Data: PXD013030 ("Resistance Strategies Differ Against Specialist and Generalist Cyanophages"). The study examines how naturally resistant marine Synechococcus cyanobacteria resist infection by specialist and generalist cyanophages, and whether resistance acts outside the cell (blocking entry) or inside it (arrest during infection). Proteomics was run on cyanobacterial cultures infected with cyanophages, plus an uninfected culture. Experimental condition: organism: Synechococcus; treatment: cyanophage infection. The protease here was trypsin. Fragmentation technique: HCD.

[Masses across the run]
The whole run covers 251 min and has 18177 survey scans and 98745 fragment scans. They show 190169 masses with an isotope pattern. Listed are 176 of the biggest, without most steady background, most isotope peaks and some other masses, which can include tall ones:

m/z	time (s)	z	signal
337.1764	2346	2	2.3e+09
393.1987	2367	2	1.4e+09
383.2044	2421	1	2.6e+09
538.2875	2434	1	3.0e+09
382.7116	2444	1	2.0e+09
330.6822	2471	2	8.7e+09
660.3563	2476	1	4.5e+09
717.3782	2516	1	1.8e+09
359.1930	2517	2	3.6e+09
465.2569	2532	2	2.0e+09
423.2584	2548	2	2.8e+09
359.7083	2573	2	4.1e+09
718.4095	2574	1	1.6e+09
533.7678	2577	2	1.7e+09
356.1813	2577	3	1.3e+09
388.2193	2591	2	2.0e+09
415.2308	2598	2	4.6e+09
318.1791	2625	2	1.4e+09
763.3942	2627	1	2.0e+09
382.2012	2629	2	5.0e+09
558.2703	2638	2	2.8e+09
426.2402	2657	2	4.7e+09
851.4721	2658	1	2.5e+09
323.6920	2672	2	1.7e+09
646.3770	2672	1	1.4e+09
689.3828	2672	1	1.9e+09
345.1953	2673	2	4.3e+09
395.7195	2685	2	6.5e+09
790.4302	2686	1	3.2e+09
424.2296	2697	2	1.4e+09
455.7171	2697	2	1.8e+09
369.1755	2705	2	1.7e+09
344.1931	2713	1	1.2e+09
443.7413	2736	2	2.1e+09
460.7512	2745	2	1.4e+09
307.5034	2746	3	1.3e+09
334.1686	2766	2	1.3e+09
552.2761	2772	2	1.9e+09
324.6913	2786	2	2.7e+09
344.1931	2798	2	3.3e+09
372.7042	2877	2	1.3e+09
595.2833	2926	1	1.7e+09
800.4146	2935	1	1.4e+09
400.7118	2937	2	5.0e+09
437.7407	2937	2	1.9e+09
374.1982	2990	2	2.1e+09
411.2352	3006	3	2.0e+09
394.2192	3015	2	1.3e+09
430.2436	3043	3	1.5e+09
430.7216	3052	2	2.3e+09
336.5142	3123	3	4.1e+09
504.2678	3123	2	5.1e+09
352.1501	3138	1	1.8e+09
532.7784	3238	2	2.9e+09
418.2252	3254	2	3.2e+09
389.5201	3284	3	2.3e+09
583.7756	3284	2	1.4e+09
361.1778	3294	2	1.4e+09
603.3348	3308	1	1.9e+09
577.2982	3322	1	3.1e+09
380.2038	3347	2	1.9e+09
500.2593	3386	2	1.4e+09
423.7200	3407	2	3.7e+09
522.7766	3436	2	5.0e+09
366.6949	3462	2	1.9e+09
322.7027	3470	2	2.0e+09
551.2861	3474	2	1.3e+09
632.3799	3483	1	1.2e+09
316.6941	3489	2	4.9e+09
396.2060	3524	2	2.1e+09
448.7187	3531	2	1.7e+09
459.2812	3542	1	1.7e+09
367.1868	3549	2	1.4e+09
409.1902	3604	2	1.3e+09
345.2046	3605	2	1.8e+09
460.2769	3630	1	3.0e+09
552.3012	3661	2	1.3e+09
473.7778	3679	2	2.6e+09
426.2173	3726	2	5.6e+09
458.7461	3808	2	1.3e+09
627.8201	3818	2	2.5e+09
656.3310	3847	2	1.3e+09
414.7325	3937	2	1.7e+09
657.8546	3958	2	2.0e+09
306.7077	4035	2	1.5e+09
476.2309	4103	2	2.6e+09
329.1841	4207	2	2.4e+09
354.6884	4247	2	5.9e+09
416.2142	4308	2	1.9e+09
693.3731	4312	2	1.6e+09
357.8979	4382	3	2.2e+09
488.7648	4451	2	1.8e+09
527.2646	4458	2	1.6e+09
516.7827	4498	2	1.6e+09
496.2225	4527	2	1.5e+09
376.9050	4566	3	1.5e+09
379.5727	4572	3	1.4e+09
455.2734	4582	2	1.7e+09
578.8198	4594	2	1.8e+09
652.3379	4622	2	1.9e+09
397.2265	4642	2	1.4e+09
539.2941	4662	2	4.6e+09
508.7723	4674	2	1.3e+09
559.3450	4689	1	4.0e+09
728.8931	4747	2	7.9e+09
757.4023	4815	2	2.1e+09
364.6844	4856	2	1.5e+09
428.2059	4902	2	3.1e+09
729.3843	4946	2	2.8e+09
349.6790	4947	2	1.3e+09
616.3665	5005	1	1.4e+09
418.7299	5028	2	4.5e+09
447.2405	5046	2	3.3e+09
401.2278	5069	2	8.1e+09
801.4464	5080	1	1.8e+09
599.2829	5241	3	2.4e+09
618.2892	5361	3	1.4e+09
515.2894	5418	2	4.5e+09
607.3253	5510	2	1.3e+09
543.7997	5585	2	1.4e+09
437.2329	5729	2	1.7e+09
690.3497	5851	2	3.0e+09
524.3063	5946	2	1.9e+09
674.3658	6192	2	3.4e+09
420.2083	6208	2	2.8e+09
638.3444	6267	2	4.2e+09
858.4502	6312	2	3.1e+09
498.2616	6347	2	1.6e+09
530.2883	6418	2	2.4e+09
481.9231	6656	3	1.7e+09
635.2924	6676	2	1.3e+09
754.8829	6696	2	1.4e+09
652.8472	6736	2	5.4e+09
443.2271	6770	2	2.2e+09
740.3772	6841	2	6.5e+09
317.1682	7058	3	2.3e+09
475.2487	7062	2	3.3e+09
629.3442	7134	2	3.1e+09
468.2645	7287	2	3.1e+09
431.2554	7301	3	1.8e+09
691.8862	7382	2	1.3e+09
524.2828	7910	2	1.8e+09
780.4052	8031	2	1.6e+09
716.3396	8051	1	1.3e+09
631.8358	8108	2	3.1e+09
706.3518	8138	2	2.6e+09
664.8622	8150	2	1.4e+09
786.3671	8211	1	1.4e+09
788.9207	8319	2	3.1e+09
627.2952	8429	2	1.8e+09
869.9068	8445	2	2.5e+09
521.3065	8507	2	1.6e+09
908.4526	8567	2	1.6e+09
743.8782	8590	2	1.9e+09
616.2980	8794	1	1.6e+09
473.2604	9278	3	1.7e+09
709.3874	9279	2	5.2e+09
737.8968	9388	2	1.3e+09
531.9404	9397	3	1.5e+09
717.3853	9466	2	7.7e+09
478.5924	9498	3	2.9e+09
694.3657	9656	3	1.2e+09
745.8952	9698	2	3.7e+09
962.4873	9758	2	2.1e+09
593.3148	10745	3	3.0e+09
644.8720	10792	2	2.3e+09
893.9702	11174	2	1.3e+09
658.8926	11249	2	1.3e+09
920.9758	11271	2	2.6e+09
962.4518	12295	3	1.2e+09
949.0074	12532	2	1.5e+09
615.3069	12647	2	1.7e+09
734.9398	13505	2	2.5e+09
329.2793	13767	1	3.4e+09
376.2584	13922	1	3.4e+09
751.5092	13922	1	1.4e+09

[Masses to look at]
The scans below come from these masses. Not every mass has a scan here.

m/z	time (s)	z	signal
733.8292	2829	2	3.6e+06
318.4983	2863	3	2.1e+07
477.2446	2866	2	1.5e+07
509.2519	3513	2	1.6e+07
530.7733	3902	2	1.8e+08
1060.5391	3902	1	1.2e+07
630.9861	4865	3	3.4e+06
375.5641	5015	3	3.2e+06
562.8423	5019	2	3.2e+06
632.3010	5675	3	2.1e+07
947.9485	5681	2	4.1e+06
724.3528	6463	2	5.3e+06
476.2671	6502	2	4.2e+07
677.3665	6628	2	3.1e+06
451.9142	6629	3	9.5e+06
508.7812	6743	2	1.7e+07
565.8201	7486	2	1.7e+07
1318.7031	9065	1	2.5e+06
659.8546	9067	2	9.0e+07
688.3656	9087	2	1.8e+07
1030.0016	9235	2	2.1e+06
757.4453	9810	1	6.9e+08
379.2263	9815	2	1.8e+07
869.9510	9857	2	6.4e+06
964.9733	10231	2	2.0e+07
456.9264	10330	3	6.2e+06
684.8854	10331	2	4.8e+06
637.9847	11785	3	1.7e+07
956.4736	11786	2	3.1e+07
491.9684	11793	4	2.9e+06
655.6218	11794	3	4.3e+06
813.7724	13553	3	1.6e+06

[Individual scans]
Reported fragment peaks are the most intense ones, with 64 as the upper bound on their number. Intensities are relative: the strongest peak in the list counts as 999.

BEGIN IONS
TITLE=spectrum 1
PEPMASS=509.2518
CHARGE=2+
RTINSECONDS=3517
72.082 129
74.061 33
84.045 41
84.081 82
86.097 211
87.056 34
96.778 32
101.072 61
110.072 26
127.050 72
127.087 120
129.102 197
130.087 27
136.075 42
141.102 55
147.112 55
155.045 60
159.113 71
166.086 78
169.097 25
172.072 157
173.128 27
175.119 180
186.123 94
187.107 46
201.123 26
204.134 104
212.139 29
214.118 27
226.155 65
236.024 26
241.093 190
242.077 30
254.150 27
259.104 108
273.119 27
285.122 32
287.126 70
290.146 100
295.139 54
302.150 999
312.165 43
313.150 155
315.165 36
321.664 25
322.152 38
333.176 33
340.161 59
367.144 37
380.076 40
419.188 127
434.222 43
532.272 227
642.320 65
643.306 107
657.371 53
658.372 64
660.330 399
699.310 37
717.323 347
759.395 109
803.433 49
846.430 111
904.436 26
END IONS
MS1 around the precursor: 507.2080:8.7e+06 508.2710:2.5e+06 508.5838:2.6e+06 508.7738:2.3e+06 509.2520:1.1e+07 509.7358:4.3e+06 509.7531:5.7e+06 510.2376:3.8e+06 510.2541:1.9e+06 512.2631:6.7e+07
Peak identities: 175.119 is y1, 290.146 is y2, 419.188 is y3, 532.272 is y4, 660.330 is y5, 759.395 is y6, 846.430 is y7, 172.072 is b2, 259.104 is b3, 273.119 is y2-NH3, 642.320 is y5-H2O, 643.306 is y5-NH3, 321.664 is y5-H2O++, 155.045 is b2-NH3, 241.093 is b3-H2O, 242.077 is b3-NH3, 340.161 is b4-H2O, 159.113 is SV-CO internal, 169.097 is SV-H2O internal, 187.107 is SV internal, 315.165 is SVQ internal, 72.082 is immonium V, 84.045 is immonium E-H2O, 86.097 is immonium L/I, 87.056 is immonium N, 101.072 is immonium Q
Possible peptides:
1) GNSVQLEDR (prob. 99%)

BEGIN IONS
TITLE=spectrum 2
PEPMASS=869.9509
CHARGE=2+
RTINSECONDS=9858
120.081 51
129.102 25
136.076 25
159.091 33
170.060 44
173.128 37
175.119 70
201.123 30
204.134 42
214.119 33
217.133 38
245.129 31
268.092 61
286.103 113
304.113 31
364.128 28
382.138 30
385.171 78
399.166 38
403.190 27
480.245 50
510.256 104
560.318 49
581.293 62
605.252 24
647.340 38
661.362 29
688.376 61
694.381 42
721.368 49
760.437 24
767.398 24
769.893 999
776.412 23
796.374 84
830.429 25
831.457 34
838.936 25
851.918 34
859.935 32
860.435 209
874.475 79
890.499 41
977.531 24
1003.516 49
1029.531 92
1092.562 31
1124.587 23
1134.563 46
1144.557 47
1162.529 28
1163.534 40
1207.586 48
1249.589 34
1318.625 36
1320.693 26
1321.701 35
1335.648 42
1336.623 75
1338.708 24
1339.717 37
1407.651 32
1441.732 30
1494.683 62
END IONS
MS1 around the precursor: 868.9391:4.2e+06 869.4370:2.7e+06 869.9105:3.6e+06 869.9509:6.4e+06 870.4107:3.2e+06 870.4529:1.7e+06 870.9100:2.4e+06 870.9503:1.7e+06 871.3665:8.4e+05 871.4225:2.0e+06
Peak identities: none
Possible peptides: unidentified

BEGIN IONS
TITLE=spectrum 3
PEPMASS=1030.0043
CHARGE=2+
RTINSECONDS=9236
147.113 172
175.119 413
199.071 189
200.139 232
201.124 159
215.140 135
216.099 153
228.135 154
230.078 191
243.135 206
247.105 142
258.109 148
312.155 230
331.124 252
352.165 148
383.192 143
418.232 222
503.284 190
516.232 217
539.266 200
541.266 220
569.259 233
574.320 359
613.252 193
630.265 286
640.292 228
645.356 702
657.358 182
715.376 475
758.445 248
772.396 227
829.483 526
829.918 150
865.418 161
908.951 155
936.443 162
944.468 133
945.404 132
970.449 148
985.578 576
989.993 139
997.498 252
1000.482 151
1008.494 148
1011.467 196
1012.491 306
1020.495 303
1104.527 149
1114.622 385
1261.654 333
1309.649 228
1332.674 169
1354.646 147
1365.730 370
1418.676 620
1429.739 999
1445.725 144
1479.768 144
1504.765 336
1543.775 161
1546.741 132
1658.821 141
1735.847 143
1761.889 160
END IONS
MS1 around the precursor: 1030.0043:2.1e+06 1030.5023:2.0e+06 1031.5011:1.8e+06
Peak identities: 147.113 is y1, 503.284 is y4, 574.320 is y5, 645.356 is y6, 758.445 is y7, 829.483 is y8, 985.578 is y10, 1114.622 is y11, 1261.654 is y12, 1332.674 is y13, 1429.739 is y14, 715.376 is y14++, 1543.775 is y15, 772.396 is y15++, 1658.821 is y16, 829.918 is y16++, 865.418 is y17++, 908.951 is y18++, 243.135 is b2, 516.232 is b5, 630.265 is b6, 945.404 is b9, 312.155 is b3-H2O, 383.192 is b4-H2O, 613.252 is b6-NH3, 215.140 is a2, 200.139 is QV-CO internal, 228.135 is QV internal, 230.078 is DN internal, 258.109 is EQ internal
Possible peptides:
1) LESADNPAM(ox)EGVAIAAEQVK (prob. 99%)

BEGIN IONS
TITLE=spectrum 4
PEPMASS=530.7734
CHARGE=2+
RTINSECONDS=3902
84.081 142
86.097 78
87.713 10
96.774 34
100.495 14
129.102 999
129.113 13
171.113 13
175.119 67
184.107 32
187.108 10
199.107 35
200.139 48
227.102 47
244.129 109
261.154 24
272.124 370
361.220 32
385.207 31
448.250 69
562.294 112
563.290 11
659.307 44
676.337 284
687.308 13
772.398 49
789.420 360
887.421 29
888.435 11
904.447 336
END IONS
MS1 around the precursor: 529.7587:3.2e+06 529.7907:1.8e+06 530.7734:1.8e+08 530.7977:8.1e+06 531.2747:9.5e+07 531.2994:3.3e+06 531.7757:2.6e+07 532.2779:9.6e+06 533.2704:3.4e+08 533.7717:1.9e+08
Peak identities: 175.119 is y1, 361.220 is y3, 448.250 is y4, 562.294 is y5, 676.337 is y6, 789.420 is y7, 904.447 is y8, 272.124 is b2, 385.207 is b3, 659.307 is y6-NH3, 772.398 is y7-NH3, 887.421 is y8-NH3, 129.102 is a1, 244.129 is a2, 187.108 is SV internal, 86.097 is immonium L/I, 129.113 is immonium R
Possible peptides:
1) (cam)-VDLNNSSVR (prob. 85%)

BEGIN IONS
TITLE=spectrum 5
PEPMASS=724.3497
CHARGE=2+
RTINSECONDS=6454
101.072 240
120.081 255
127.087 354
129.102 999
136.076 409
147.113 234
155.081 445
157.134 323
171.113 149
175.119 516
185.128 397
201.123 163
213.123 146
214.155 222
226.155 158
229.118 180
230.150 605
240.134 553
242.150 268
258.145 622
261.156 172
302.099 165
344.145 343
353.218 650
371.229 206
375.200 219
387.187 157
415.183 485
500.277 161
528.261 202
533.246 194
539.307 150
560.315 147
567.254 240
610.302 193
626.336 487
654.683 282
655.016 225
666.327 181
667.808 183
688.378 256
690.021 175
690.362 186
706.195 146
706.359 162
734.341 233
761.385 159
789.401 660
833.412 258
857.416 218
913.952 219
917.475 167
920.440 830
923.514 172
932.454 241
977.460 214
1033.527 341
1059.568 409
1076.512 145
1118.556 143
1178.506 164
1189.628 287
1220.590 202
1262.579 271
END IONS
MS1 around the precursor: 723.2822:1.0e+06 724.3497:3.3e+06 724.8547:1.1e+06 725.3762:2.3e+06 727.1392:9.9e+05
Peak identities: 175.119 is y1, 539.307 is y4, 626.336 is y5, 789.401 is y6, 920.440 is y7, 1033.527 is y8, 610.302 is y10++, 667.808 is y11++, 229.118 is b2, 344.145 is b3, 415.183 is b4, 528.261 is b5, 201.123 is a2, 387.187 is a4, 302.099 is DDA internal, 101.072 is immonium Q, 136.076 is immonium Y
Possible peptides:
1) LDDALMYSHQVR (prob. 90%)

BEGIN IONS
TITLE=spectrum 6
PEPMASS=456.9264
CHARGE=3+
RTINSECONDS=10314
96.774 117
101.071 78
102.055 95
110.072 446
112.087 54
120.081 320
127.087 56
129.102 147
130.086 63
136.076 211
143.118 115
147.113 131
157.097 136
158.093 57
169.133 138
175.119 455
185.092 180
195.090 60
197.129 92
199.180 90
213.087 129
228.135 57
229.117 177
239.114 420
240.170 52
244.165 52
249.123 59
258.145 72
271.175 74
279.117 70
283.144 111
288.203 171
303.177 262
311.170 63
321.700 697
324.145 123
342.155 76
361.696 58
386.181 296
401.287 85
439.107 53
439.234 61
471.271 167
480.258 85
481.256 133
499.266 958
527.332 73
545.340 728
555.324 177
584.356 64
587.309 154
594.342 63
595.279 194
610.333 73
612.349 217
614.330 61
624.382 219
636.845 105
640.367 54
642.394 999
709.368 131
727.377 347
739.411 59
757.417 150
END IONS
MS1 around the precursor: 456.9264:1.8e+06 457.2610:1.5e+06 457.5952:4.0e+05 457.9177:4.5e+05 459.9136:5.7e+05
Peak identities: 175.119 is y1, 288.203 is y2, 401.287 is y3, 545.340 is y5, 642.394 is y6, 321.700 is y6++, 757.417 is y7, 239.114 is b2, 386.181 is b3, 499.266 is b4, 612.349 is b5, 727.377 is b6, 158.093 is y1-NH3, 271.175 is y2-NH3, 527.332 is y5-H2O, 624.382 is y6-H2O, 739.411 is y7-H2O, 481.256 is b4-H2O, 594.342 is b5-H2O, 709.368 is b6-H2O, 471.271 is a4, 584.356 is a5, 157.097 is PS-CO internal, 185.092 is PS internal, 213.087 is DP internal, 229.117 is ID internal, 249.123 is TF internal, 258.145 is SGI internal, 110.072 is immonium H, 112.087 is immonium R-NH3, 120.081 is immonium F
Possible peptides:
1) HTFLIDPSGILR (prob. 99%)

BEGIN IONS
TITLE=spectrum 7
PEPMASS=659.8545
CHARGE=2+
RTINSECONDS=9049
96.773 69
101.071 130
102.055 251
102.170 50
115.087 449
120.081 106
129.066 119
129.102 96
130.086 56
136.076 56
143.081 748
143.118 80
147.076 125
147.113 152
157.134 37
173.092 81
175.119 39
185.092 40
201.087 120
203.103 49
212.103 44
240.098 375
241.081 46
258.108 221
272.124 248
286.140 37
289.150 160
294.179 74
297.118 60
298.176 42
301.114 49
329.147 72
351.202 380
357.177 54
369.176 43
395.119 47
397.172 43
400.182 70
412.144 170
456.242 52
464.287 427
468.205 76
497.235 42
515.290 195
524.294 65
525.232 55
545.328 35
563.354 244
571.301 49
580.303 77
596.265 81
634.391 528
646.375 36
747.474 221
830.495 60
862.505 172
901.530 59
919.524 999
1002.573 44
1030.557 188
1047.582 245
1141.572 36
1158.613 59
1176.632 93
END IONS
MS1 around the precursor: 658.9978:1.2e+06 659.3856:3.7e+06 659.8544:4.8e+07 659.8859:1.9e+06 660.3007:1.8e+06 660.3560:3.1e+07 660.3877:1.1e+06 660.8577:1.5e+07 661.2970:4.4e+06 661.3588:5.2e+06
Peak identities: 147.113 is y1, 294.179 is y2, 351.202 is y3, 464.287 is y4, 563.354 is y5, 634.391 is y6, 747.474 is y7, 862.505 is y8, 919.524 is y9, 1047.582 is y10, 524.294 is y10++, 1176.632 is y11, 143.081 is b2, 272.124 is b3, 400.182 is b4, 129.102 is y1-H2O, 130.086 is y1-NH3, 1030.557 is y10-NH3, 515.290 is y10-H2O++, 1158.613 is y11-H2O, 580.303 is y11-NH3++, 115.087 is a2, 173.092 is AE-CO internal, 201.087 is AE internal, 240.098 is EQ-H2O internal, 258.108 is EQ internal, 286.140 is GDI internal, 301.114 is QGD internal, 329.147 is AEQ internal, 357.177 is GDIA internal, 101.071 is immonium Q, 102.055 is immonium E, 120.081 is immonium F
Possible peptides:
1) AAEQGDIAVLGFK (prob. 99%)

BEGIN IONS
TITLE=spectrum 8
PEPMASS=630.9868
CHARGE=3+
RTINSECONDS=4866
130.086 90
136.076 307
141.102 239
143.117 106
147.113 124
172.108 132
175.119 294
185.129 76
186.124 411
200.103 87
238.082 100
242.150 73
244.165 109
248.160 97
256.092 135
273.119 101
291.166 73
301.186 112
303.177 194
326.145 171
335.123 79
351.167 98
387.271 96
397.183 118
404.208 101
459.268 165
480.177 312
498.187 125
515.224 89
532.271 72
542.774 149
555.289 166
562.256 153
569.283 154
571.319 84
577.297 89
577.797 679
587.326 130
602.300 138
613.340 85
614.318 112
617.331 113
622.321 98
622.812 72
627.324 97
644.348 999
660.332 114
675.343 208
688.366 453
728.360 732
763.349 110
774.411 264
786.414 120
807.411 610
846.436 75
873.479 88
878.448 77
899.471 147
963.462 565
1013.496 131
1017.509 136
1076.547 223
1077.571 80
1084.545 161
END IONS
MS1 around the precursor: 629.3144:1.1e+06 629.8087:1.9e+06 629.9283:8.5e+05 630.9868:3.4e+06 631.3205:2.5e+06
Peak identities: 175.119 is y1, 303.177 is y2, 459.268 is y3, 587.326 is y4, 644.348 is y5, 807.411 is y6, 404.208 is y6++, 878.448 is y7, 602.300 is y11++, 617.331 is b5, 688.366 is b6, 1013.496 is b10, 1084.545 is b11, 542.774 is b11++, 627.324 is y5-NH3, 326.145 is PGGN internal, 397.183 is PGGNA internal, 136.076 is immonium Y
Possible peptides:
1) KPEYVAPGGNAYGQK(fo)QR (prob. 90%)

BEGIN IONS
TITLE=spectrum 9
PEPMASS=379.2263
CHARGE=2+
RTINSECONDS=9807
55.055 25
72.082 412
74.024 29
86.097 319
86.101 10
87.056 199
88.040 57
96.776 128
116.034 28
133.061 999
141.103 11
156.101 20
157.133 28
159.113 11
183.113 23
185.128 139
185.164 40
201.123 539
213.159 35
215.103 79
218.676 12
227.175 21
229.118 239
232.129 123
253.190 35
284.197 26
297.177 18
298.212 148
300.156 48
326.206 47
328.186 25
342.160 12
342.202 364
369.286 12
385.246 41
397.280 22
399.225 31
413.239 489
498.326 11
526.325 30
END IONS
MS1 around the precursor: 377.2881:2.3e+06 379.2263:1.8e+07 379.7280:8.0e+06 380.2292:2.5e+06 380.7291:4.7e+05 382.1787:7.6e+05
Peak identities: 133.061 is y1, 232.129 is y2, 229.118 is b2, 342.202 is b3, 413.239 is b4, 526.325 is b5, 116.034 is y1-NH3, 215.103 is y2-NH3, 328.186 is y3-NH3, 399.225 is y4-NH3, 88.040 is a1, 201.123 is a2, 385.246 is a4, 498.326 is a5, 157.133 is LA-CO internal, 185.128 is LA internal, 185.164 is IV-CO internal, 213.159 is IV internal, 227.175 is IL internal, 284.197 is AIV internal, 298.212 is ILA internal, 397.280 is LAIV internal, 72.082 is immonium V, 86.097 is immonium L/I, 87.056 is immonium N
Possible peptides:
1) DILAIVN (prob. 95%)

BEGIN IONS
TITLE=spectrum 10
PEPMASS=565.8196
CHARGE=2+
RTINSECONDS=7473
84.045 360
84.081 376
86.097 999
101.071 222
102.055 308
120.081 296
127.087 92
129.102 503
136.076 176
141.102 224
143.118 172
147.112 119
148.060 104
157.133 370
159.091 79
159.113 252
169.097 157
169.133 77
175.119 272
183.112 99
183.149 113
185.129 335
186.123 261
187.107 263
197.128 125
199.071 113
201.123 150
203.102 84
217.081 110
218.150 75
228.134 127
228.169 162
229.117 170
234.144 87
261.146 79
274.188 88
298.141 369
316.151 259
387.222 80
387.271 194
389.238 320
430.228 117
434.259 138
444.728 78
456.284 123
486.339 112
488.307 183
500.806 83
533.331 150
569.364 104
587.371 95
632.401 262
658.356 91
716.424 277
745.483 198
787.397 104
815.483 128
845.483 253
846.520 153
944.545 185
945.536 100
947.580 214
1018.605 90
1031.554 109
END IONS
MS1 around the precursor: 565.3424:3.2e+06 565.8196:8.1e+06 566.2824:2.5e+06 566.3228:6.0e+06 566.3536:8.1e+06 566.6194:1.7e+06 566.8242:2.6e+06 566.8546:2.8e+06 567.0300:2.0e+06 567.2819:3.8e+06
Peak identities: 148.060 is y1, 261.146 is y2, 389.238 is y3, 488.307 is y4, 587.371 is y5, 716.424 is y6, 815.483 is y7, 944.545 is y8, 1031.554 is y9, 187.107 is b2, 316.151 is b3, 569.364 is y5-H2O, 169.097 is b2-H2O, 298.141 is b3-H2O, 159.113 is a2, 456.284 is EVVK internal, 84.045 is immonium E-H2O, 84.081 is immonium K-NH3, 86.097 is immonium L/I, 102.055 is immonium E
Possible peptides:
1) VSEVEVVKLE (prob. 99%)

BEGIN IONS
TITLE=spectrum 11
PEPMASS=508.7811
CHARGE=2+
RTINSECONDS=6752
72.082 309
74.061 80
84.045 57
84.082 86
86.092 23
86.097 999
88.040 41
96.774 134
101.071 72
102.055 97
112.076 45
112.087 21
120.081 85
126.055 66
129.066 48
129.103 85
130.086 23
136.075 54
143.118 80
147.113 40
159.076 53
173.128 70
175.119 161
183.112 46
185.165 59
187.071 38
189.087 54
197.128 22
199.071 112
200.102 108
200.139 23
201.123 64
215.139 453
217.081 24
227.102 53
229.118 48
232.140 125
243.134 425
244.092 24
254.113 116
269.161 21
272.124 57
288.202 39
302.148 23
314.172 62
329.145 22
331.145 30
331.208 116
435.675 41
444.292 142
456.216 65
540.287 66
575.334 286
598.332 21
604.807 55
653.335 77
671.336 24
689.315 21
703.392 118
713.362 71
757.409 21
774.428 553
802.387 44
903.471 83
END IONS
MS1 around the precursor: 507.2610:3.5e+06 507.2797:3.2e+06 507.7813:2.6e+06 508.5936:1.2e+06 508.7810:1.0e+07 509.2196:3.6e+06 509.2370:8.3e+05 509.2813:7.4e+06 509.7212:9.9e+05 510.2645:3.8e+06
Peak identities: 175.119 is y1, 232.140 is y2, 331.208 is y3, 444.292 is y4, 575.334 is y5, 703.392 is y6, 774.428 is y7, 903.471 is y8, 243.134 is b2, 314.172 is b3, 757.409 is y7-NH3, 215.139 is a2, 200.102 is AQ internal, 329.145 is EAQ internal, 331.145 is AQM internal, 72.082 is immonium V, 84.045 is immonium E-H2O, 86.097 is immonium L/I, 101.071 is immonium Q, 102.055 is immonium E, 112.087 is immonium R-NH3
Possible peptides:
1) LEAQMLVGR (prob. 99%)

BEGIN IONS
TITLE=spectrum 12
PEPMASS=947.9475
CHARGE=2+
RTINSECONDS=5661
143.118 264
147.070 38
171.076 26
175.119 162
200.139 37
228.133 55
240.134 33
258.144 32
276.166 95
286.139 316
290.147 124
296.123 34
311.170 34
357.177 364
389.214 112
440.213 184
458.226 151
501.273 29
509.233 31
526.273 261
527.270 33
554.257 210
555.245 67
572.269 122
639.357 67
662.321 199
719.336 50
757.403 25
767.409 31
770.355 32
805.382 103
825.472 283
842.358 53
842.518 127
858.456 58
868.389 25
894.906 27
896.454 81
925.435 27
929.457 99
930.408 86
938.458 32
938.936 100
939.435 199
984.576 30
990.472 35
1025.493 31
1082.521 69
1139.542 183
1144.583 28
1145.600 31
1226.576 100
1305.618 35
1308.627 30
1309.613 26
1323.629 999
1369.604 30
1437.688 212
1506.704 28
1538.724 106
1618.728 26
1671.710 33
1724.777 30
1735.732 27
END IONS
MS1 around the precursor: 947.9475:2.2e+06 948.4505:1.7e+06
Peak identities: 175.119 is y1, 290.147 is y2, 389.214 is y3, 526.273 is y4, 639.357 is y5, 767.409 is y6, 896.454 is y7, 1025.493 is y8, 1082.521 is y9, 1139.542 is y10, 1226.576 is y11, 1323.629 is y12, 662.321 is y12++, 1437.688 is y13, 719.336 is y13++, 1538.724 is y14, 805.382 is y15++, 1724.777 is y16, 286.139 is b2, 357.177 is b3, 458.226 is b4, 572.269 is b5, 1369.604 is b13, 1506.704 is b14, 1305.618 is y12-H2O, 440.213 is b4-H2O, 554.257 is b5-H2O, 555.245 is b5-NH3, 143.118 is a1, 258.144 is a2, 938.936 is parent-H2O++, 939.435 is parent-NH3++
Possible peptides:
1) (cam)-LDATNPSGGEEQIHVDR (prob. 85%)

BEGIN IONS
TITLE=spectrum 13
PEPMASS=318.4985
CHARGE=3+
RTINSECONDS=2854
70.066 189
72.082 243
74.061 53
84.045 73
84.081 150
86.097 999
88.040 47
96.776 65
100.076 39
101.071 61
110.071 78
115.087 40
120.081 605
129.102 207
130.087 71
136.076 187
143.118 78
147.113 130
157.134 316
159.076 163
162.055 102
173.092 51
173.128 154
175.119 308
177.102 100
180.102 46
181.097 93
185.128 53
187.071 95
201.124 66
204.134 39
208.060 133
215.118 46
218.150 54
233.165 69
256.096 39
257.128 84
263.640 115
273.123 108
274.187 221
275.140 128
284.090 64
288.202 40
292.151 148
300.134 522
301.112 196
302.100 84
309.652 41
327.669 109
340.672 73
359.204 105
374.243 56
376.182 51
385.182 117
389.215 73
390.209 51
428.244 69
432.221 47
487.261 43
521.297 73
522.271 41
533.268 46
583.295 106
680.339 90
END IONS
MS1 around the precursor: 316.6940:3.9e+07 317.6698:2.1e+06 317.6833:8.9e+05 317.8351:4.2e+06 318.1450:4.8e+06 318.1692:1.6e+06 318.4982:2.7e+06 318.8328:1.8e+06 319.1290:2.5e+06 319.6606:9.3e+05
Peak identities: 175.119 is y1, 274.187 is y2, 389.215 is y3, 263.640 is y4++, 583.295 is y5, 292.151 is y5++, 327.669 is y6++, 385.182 is y7++, 185.128 is b2, 376.182 is y7-H2O++, 157.134 is a2, 72.082 is immonium V, 86.097 is immonium L/I, 88.040 is immonium D, 110.071 is immonium H
Possible peptides:
1) ALDAGHDVR (prob. 99%)

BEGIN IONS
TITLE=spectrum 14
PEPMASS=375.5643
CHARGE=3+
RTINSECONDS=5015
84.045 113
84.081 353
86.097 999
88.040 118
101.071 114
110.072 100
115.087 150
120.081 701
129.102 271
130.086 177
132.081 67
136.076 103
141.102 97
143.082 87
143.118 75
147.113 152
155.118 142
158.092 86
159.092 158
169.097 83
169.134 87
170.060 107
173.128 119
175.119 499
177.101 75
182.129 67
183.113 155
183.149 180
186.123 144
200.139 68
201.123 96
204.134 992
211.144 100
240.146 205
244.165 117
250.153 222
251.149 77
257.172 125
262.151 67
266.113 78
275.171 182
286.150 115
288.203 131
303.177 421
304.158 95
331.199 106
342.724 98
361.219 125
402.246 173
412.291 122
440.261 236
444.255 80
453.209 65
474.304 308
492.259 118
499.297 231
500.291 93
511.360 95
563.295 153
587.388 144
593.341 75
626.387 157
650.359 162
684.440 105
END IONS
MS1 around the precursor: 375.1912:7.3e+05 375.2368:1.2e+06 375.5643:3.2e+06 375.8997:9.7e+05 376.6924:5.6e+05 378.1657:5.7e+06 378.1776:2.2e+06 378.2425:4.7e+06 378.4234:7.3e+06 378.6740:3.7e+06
Peak identities: 175.119 is y1, 303.177 is y3, 402.246 is y4, 499.297 is y5, 250.153 is y5++, 262.151 is y8+++, 412.291 is b4, 511.360 is b5, 626.387 is b6, 158.092 is y1-NH3, 286.150 is y3-NH3, 84.081 is immonium K-NH3, 86.097 is immonium L/I, 88.040 is immonium D
Possible peptides:
1) KLVAVDPVGAR (prob. 99%)

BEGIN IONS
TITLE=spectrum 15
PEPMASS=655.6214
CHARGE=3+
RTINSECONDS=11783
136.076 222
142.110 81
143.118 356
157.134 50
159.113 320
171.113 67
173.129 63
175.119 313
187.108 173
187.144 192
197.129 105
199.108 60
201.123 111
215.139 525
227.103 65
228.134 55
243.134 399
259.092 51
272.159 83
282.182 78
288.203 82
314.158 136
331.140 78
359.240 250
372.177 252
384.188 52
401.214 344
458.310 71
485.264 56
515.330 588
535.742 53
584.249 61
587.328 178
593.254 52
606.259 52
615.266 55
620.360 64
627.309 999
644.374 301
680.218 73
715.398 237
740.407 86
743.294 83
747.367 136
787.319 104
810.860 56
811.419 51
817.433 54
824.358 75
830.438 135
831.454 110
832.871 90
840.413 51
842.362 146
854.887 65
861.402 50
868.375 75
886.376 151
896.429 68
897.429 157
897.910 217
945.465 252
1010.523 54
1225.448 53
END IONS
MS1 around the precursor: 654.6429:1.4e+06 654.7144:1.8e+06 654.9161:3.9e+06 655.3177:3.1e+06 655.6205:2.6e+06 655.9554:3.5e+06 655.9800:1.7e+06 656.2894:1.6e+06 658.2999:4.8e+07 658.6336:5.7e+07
Peak identities: 175.119 is y1, 401.214 is y3, 627.309 is y5, 314.158 is y5++, 243.134 is b2, 372.177 is b3, 485.264 is b4, 1225.448 is b11, 384.188 is y3-NH3, 215.139 is a2, 282.182 is AIP internal
Possible peptides:
1) IEELMAAVDEAIPEPER with an iron(III) ion in place of three protons (+52.911 Da) (unlocalised) (prob. 90%)

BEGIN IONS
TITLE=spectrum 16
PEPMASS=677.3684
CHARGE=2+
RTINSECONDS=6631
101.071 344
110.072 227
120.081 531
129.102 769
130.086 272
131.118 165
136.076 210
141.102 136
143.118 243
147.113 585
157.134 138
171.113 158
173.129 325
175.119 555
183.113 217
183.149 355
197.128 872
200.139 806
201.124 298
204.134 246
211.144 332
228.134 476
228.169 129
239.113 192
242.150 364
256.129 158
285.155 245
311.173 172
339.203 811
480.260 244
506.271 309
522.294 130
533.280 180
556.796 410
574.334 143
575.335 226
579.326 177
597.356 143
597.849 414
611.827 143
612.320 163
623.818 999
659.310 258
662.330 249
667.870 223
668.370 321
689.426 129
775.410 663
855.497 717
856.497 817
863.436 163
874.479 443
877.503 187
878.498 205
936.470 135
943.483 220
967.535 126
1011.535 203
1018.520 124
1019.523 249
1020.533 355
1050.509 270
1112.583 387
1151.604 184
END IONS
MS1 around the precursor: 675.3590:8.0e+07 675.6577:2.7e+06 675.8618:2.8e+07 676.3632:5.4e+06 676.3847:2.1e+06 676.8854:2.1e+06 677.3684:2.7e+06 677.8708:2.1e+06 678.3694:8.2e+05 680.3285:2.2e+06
Peak identities: 175.119 is y1, 533.280 is y4, 662.330 is y5, 775.410 is y6, 874.479 is y7, 1011.535 is y8, 506.271 is y8++, 1112.583 is y9, 556.796 is y9++, 242.150 is b2, 480.260 is b4, 579.326 is b5, 101.071 is immonium Q, 110.072 is immonium H
Possible peptides:
1) IQTHVIETAWR (prob. 99%)

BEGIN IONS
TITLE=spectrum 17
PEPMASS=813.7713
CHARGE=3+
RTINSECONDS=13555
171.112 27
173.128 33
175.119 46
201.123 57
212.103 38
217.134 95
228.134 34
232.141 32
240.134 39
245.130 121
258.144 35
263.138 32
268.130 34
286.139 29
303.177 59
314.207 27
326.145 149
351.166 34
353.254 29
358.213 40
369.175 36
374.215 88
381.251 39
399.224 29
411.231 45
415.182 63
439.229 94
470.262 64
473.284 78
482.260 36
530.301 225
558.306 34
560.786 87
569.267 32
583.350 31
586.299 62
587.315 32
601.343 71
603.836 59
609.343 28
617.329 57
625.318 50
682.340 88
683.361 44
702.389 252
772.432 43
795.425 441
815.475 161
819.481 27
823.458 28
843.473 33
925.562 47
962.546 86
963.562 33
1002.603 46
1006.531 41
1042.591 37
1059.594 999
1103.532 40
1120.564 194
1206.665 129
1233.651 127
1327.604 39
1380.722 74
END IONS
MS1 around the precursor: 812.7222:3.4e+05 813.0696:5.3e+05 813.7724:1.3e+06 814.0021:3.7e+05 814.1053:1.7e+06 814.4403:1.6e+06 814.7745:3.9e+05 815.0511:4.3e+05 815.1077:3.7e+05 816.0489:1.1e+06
Peak identities: 175.119 is y1, 232.141 is y2, 303.177 is y3, 374.215 is y4, 473.284 is y5, 601.343 is y6, 702.389 is y7, 815.475 is y8, 962.546 is y9, 1059.594 is y10, 530.301 is y10++, 1206.665 is y11, 603.836 is y11++, 171.112 is b2, 415.182 is b4, 625.318 is b6, 682.340 is b7, 795.425 is b8, 1006.531 is b10, 1120.564 is b11, 1233.651 is b12, 1380.722 is b13, 1103.532 is b11-NH3, 212.103 is PN internal, 217.134 is FP-CO internal, 228.134 is NL internal, 245.130 is FP internal, 326.145 is PNN internal, 358.213 is LFP internal, 381.251 is PLGI internal, 439.229 is IPNN internal, 586.299 is PNNLF internal
Possible peptides:
1) IGEDPLGIPNNLFPFITQVAAGR (prob. 98%)

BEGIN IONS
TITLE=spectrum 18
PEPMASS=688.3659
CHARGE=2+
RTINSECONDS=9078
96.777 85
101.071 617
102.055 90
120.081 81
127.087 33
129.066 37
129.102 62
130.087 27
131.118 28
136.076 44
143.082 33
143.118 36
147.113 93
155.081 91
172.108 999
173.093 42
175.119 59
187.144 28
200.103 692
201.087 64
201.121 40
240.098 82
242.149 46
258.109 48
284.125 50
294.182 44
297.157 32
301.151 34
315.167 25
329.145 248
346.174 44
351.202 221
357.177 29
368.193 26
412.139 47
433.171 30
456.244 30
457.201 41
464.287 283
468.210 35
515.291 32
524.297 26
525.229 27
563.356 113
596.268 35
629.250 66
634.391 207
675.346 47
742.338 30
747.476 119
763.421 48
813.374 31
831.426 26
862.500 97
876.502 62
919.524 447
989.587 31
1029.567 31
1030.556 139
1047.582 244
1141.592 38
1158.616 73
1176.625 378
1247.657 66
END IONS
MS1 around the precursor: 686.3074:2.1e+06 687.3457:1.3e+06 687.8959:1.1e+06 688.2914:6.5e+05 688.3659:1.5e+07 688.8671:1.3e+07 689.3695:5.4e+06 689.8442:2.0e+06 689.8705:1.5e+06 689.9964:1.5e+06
Relative to scan 7, the neutral mass is about 57.02 Da heavier. The peaks in common include that scan's y5, y6, y7, y8, y9, y10, y10++ and y11. Moved by the same mass: that scan's b2 to 200.103, b3 to 329.145, b4 to 457.201.
Peak identities: 147.113 is y1, 294.182 is y2, 351.202 is y3, 464.287 is y4, 563.356 is y5, 634.391 is y6, 747.476 is y7, 862.500 is y8, 919.524 is y9, 1047.582 is y10, 524.297 is y10++, 1176.625 is y11, 1247.657 is y12, 129.066 is b1, 200.103 is b2, 329.145 is b3, 457.201 is b4, 629.250 is b6, 742.338 is b7, 813.374 is b8, 129.102 is y1-H2O, 130.087 is y1-NH3, 1029.567 is y10-H2O, 1030.556 is y10-NH3, 515.291 is y10-H2O++, 1158.616 is y11-H2O, 101.071 is a1, 172.108 is a2, 301.151 is a3, 173.093 is AE-CO internal, 201.087 is AE internal, 240.098 is EQ-H2O internal, 258.109 is EQ internal, 357.177 is GDIA internal, 102.055 is immonium E, 120.081 is immonium F
Possible peptides:
1) (cam)-AAEQGDIAVLGFK (prob. 85%)

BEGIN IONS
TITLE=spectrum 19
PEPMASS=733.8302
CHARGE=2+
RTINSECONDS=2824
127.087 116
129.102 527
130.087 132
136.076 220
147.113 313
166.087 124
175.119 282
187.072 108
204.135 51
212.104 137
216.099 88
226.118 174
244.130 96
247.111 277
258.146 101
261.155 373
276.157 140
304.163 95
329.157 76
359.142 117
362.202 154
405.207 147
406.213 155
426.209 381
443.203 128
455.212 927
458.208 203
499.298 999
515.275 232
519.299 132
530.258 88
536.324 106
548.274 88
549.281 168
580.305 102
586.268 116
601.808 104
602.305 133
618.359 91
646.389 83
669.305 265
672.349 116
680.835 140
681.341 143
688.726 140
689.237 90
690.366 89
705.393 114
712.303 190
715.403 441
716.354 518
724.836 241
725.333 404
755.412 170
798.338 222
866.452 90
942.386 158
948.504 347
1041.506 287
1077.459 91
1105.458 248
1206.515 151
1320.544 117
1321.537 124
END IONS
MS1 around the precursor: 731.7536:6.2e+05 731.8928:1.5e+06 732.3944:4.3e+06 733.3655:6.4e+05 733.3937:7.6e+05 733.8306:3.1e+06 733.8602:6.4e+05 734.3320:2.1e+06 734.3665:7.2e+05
Peak identities: 147.113 is y1, 261.155 is y2, 362.202 is y3, 329.157 is b2, 443.203 is b3, 669.305 is b5, 798.338 is b6, 942.386 is b8, 1105.458 is b9, 1206.515 is b10, 1320.544 is b11, 129.102 is y1-H2O, 130.087 is y1-NH3, 244.130 is y2-NH3, 1077.459 is a9, 724.836 is parent-H2O++, 136.076 is immonium Y, 725.333 is parent-H2O++ isotope, 1321.537 is b11 isotope
Possible peptides:
1) RD(cam)NPEEGSYTNK (prob. 35%)
2) (cam)-RDNPEEGSYTNK (prob. 30%)

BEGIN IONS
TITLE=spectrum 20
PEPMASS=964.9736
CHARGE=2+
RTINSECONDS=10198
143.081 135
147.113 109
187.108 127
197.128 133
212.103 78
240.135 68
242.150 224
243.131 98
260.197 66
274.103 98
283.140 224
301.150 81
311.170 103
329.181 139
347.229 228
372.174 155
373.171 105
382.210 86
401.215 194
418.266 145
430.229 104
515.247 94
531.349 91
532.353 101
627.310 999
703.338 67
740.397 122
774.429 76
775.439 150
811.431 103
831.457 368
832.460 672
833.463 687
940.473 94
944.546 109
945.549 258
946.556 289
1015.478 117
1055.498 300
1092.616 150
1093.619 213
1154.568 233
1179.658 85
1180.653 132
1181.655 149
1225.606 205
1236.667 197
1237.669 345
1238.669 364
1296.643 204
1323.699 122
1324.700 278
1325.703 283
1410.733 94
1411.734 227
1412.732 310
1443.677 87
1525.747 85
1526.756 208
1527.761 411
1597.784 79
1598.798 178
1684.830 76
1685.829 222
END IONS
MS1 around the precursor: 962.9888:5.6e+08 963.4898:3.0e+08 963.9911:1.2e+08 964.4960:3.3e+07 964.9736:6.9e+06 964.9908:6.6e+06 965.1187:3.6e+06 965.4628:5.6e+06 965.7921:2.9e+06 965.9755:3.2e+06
Peak identities: 401.215 is y3, 627.310 is y5, 740.397 is y6, 811.431 is y7, 940.473 is y8, 1055.498 is y9, 1154.568 is y10, 1225.606 is y11, 1296.643 is y12, 1443.677 is y13, 243.131 is b2, 372.174 is b3, 703.338 is b6, 242.150 is AAV internal
Possible peptides:
1) IEELM(ox)AAVDEAIPEPER via the M+1 peak (prob. 99%)

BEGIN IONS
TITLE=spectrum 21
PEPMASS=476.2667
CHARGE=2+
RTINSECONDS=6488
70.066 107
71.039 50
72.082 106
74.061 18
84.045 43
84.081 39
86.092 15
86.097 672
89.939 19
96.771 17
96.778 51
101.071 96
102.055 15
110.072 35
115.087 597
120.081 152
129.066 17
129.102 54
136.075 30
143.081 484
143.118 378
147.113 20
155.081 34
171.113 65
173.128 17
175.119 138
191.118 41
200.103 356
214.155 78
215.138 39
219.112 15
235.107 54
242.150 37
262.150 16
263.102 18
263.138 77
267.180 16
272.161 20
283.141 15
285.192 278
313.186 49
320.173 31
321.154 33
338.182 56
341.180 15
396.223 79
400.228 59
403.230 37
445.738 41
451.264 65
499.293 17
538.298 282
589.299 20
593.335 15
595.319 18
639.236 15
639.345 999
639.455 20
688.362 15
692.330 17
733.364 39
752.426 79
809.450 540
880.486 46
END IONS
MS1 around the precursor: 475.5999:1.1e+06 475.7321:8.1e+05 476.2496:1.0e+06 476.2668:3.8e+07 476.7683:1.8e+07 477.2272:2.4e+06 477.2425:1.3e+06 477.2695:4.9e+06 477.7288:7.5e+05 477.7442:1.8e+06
Peak identities: 175.119 is y1, 338.182 is y2, 451.264 is y3, 538.298 is y4, 639.345 is y5, 320.173 is y5++, 752.426 is y6, 809.450 is y7, 880.486 is y8, 143.081 is b2, 200.103 is b3, 313.186 is b4, 321.154 is y2-NH3, 396.223 is b5-H2O, 115.087 is a2, 285.192 is a4, 101.071 is AG-CO internal, 129.066 is AG internal, 143.118 is GI-CO internal, 171.113 is GI internal, 215.138 is IT internal, 242.150 is AGI internal, 272.161 is GIT internal, 74.061 is immonium T, 86.097 is immonium L/I, 136.075 is immonium Y
Possible peptides:
1) AAGITSLYR (prob. 99%)

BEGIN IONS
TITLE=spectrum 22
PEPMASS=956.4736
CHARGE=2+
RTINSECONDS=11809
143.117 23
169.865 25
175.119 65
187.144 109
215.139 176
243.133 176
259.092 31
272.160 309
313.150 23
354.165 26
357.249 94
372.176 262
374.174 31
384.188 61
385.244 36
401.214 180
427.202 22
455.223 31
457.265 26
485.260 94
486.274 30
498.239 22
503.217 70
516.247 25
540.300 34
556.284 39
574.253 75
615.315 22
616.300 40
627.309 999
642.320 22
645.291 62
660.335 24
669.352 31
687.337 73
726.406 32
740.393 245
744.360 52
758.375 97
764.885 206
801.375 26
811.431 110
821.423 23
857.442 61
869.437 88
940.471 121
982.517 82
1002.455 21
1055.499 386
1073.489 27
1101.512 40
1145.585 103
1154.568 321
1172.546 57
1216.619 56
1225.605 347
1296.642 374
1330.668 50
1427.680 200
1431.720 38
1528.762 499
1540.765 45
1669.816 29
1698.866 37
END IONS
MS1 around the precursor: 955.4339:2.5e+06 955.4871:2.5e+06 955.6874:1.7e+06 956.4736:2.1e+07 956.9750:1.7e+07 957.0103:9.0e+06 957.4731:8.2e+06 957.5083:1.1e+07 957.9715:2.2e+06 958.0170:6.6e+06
Against scan 15, the neutral mass is about 52.91 Da lighter. Shared peaks include that scan's b2, b3, b4, y1, y3 and y5. Shifted by that mass: scan 15's b11 to 1172.546.
Peak identities: 175.119 is y1, 401.214 is y3, 627.309 is y5, 740.393 is y6, 811.431 is y7, 940.471 is y8, 1055.499 is y9, 1154.568 is y10, 1225.605 is y11, 1296.642 is y12, 1427.680 is y13, 1540.765 is y14, 1669.816 is y15, 243.133 is b2, 372.176 is b3, 485.260 is b4, 616.300 is b5, 687.337 is b6, 758.375 is b7, 857.442 is b8, 1101.512 is b10, 1172.546 is b11, 384.188 is y3-NH3, 354.165 is b3-H2O, 215.139 is a2, 457.265 is a4, 259.092 is EE internal, 374.174 is ELM internal, 503.217 is EELM internal
Possible peptides:
1) IEELMAAVDEAIPEPER (prob. 99%)

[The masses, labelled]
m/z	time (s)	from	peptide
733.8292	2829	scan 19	RD(cam)NPEEGSYTNK (only a guess)
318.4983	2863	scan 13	ALDAGHDVR
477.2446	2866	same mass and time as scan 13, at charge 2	ALDAGHDVR
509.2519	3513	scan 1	GNSVQLEDR
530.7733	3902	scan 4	(cam)-VDLNNSSVR
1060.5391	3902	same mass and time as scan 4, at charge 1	(cam)-VDLNNSSVR
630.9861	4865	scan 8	KPEYVAPGGNAYGQK(fo)QR
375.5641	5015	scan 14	KLVAVDPVGAR
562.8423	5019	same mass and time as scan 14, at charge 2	KLVAVDPVGAR
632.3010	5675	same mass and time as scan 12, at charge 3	(cam)-LDATNPSGGEEQIHVDR
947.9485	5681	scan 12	(cam)-LDATNPSGGEEQIHVDR
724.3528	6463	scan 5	LDDALMYSHQVR
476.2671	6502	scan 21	AAGITSLYR
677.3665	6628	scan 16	IQTHVIETAWR
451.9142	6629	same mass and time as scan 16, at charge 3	IQTHVIETAWR
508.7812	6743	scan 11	LEAQMLVGR
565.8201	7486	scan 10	VSEVEVVKLE
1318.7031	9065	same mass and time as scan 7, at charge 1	AAEQGDIAVLGFK
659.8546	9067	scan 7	AAEQGDIAVLGFK
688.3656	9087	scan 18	(cam)-AAEQGDIAVLGFK
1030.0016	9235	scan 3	LESADNPAM(ox)EGVAIAAEQVK
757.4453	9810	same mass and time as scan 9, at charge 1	DILAIVN
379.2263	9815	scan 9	DILAIVN
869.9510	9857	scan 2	unassigned
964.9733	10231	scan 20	IEELM(ox)AAVDEAIPEPER via the M+1 peak
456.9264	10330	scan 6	HTFLIDPSGILR
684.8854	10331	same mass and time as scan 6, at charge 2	HTFLIDPSGILR
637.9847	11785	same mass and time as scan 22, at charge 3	IEELMAAVDEAIPEPER
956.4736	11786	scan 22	IEELMAAVDEAIPEPER
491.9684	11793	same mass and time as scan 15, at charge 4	IEELMAAVDEAIPEPER and an iron(III) ion in place of three protons (+52.911 Da), position not fixed by the fragments
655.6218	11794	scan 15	IEELMAAVDEAIPEPER + an iron(III) ion in place of three protons (+52.911 Da) (site open)
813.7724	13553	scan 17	IGEDPLGIPNNLFPFITQVAAGR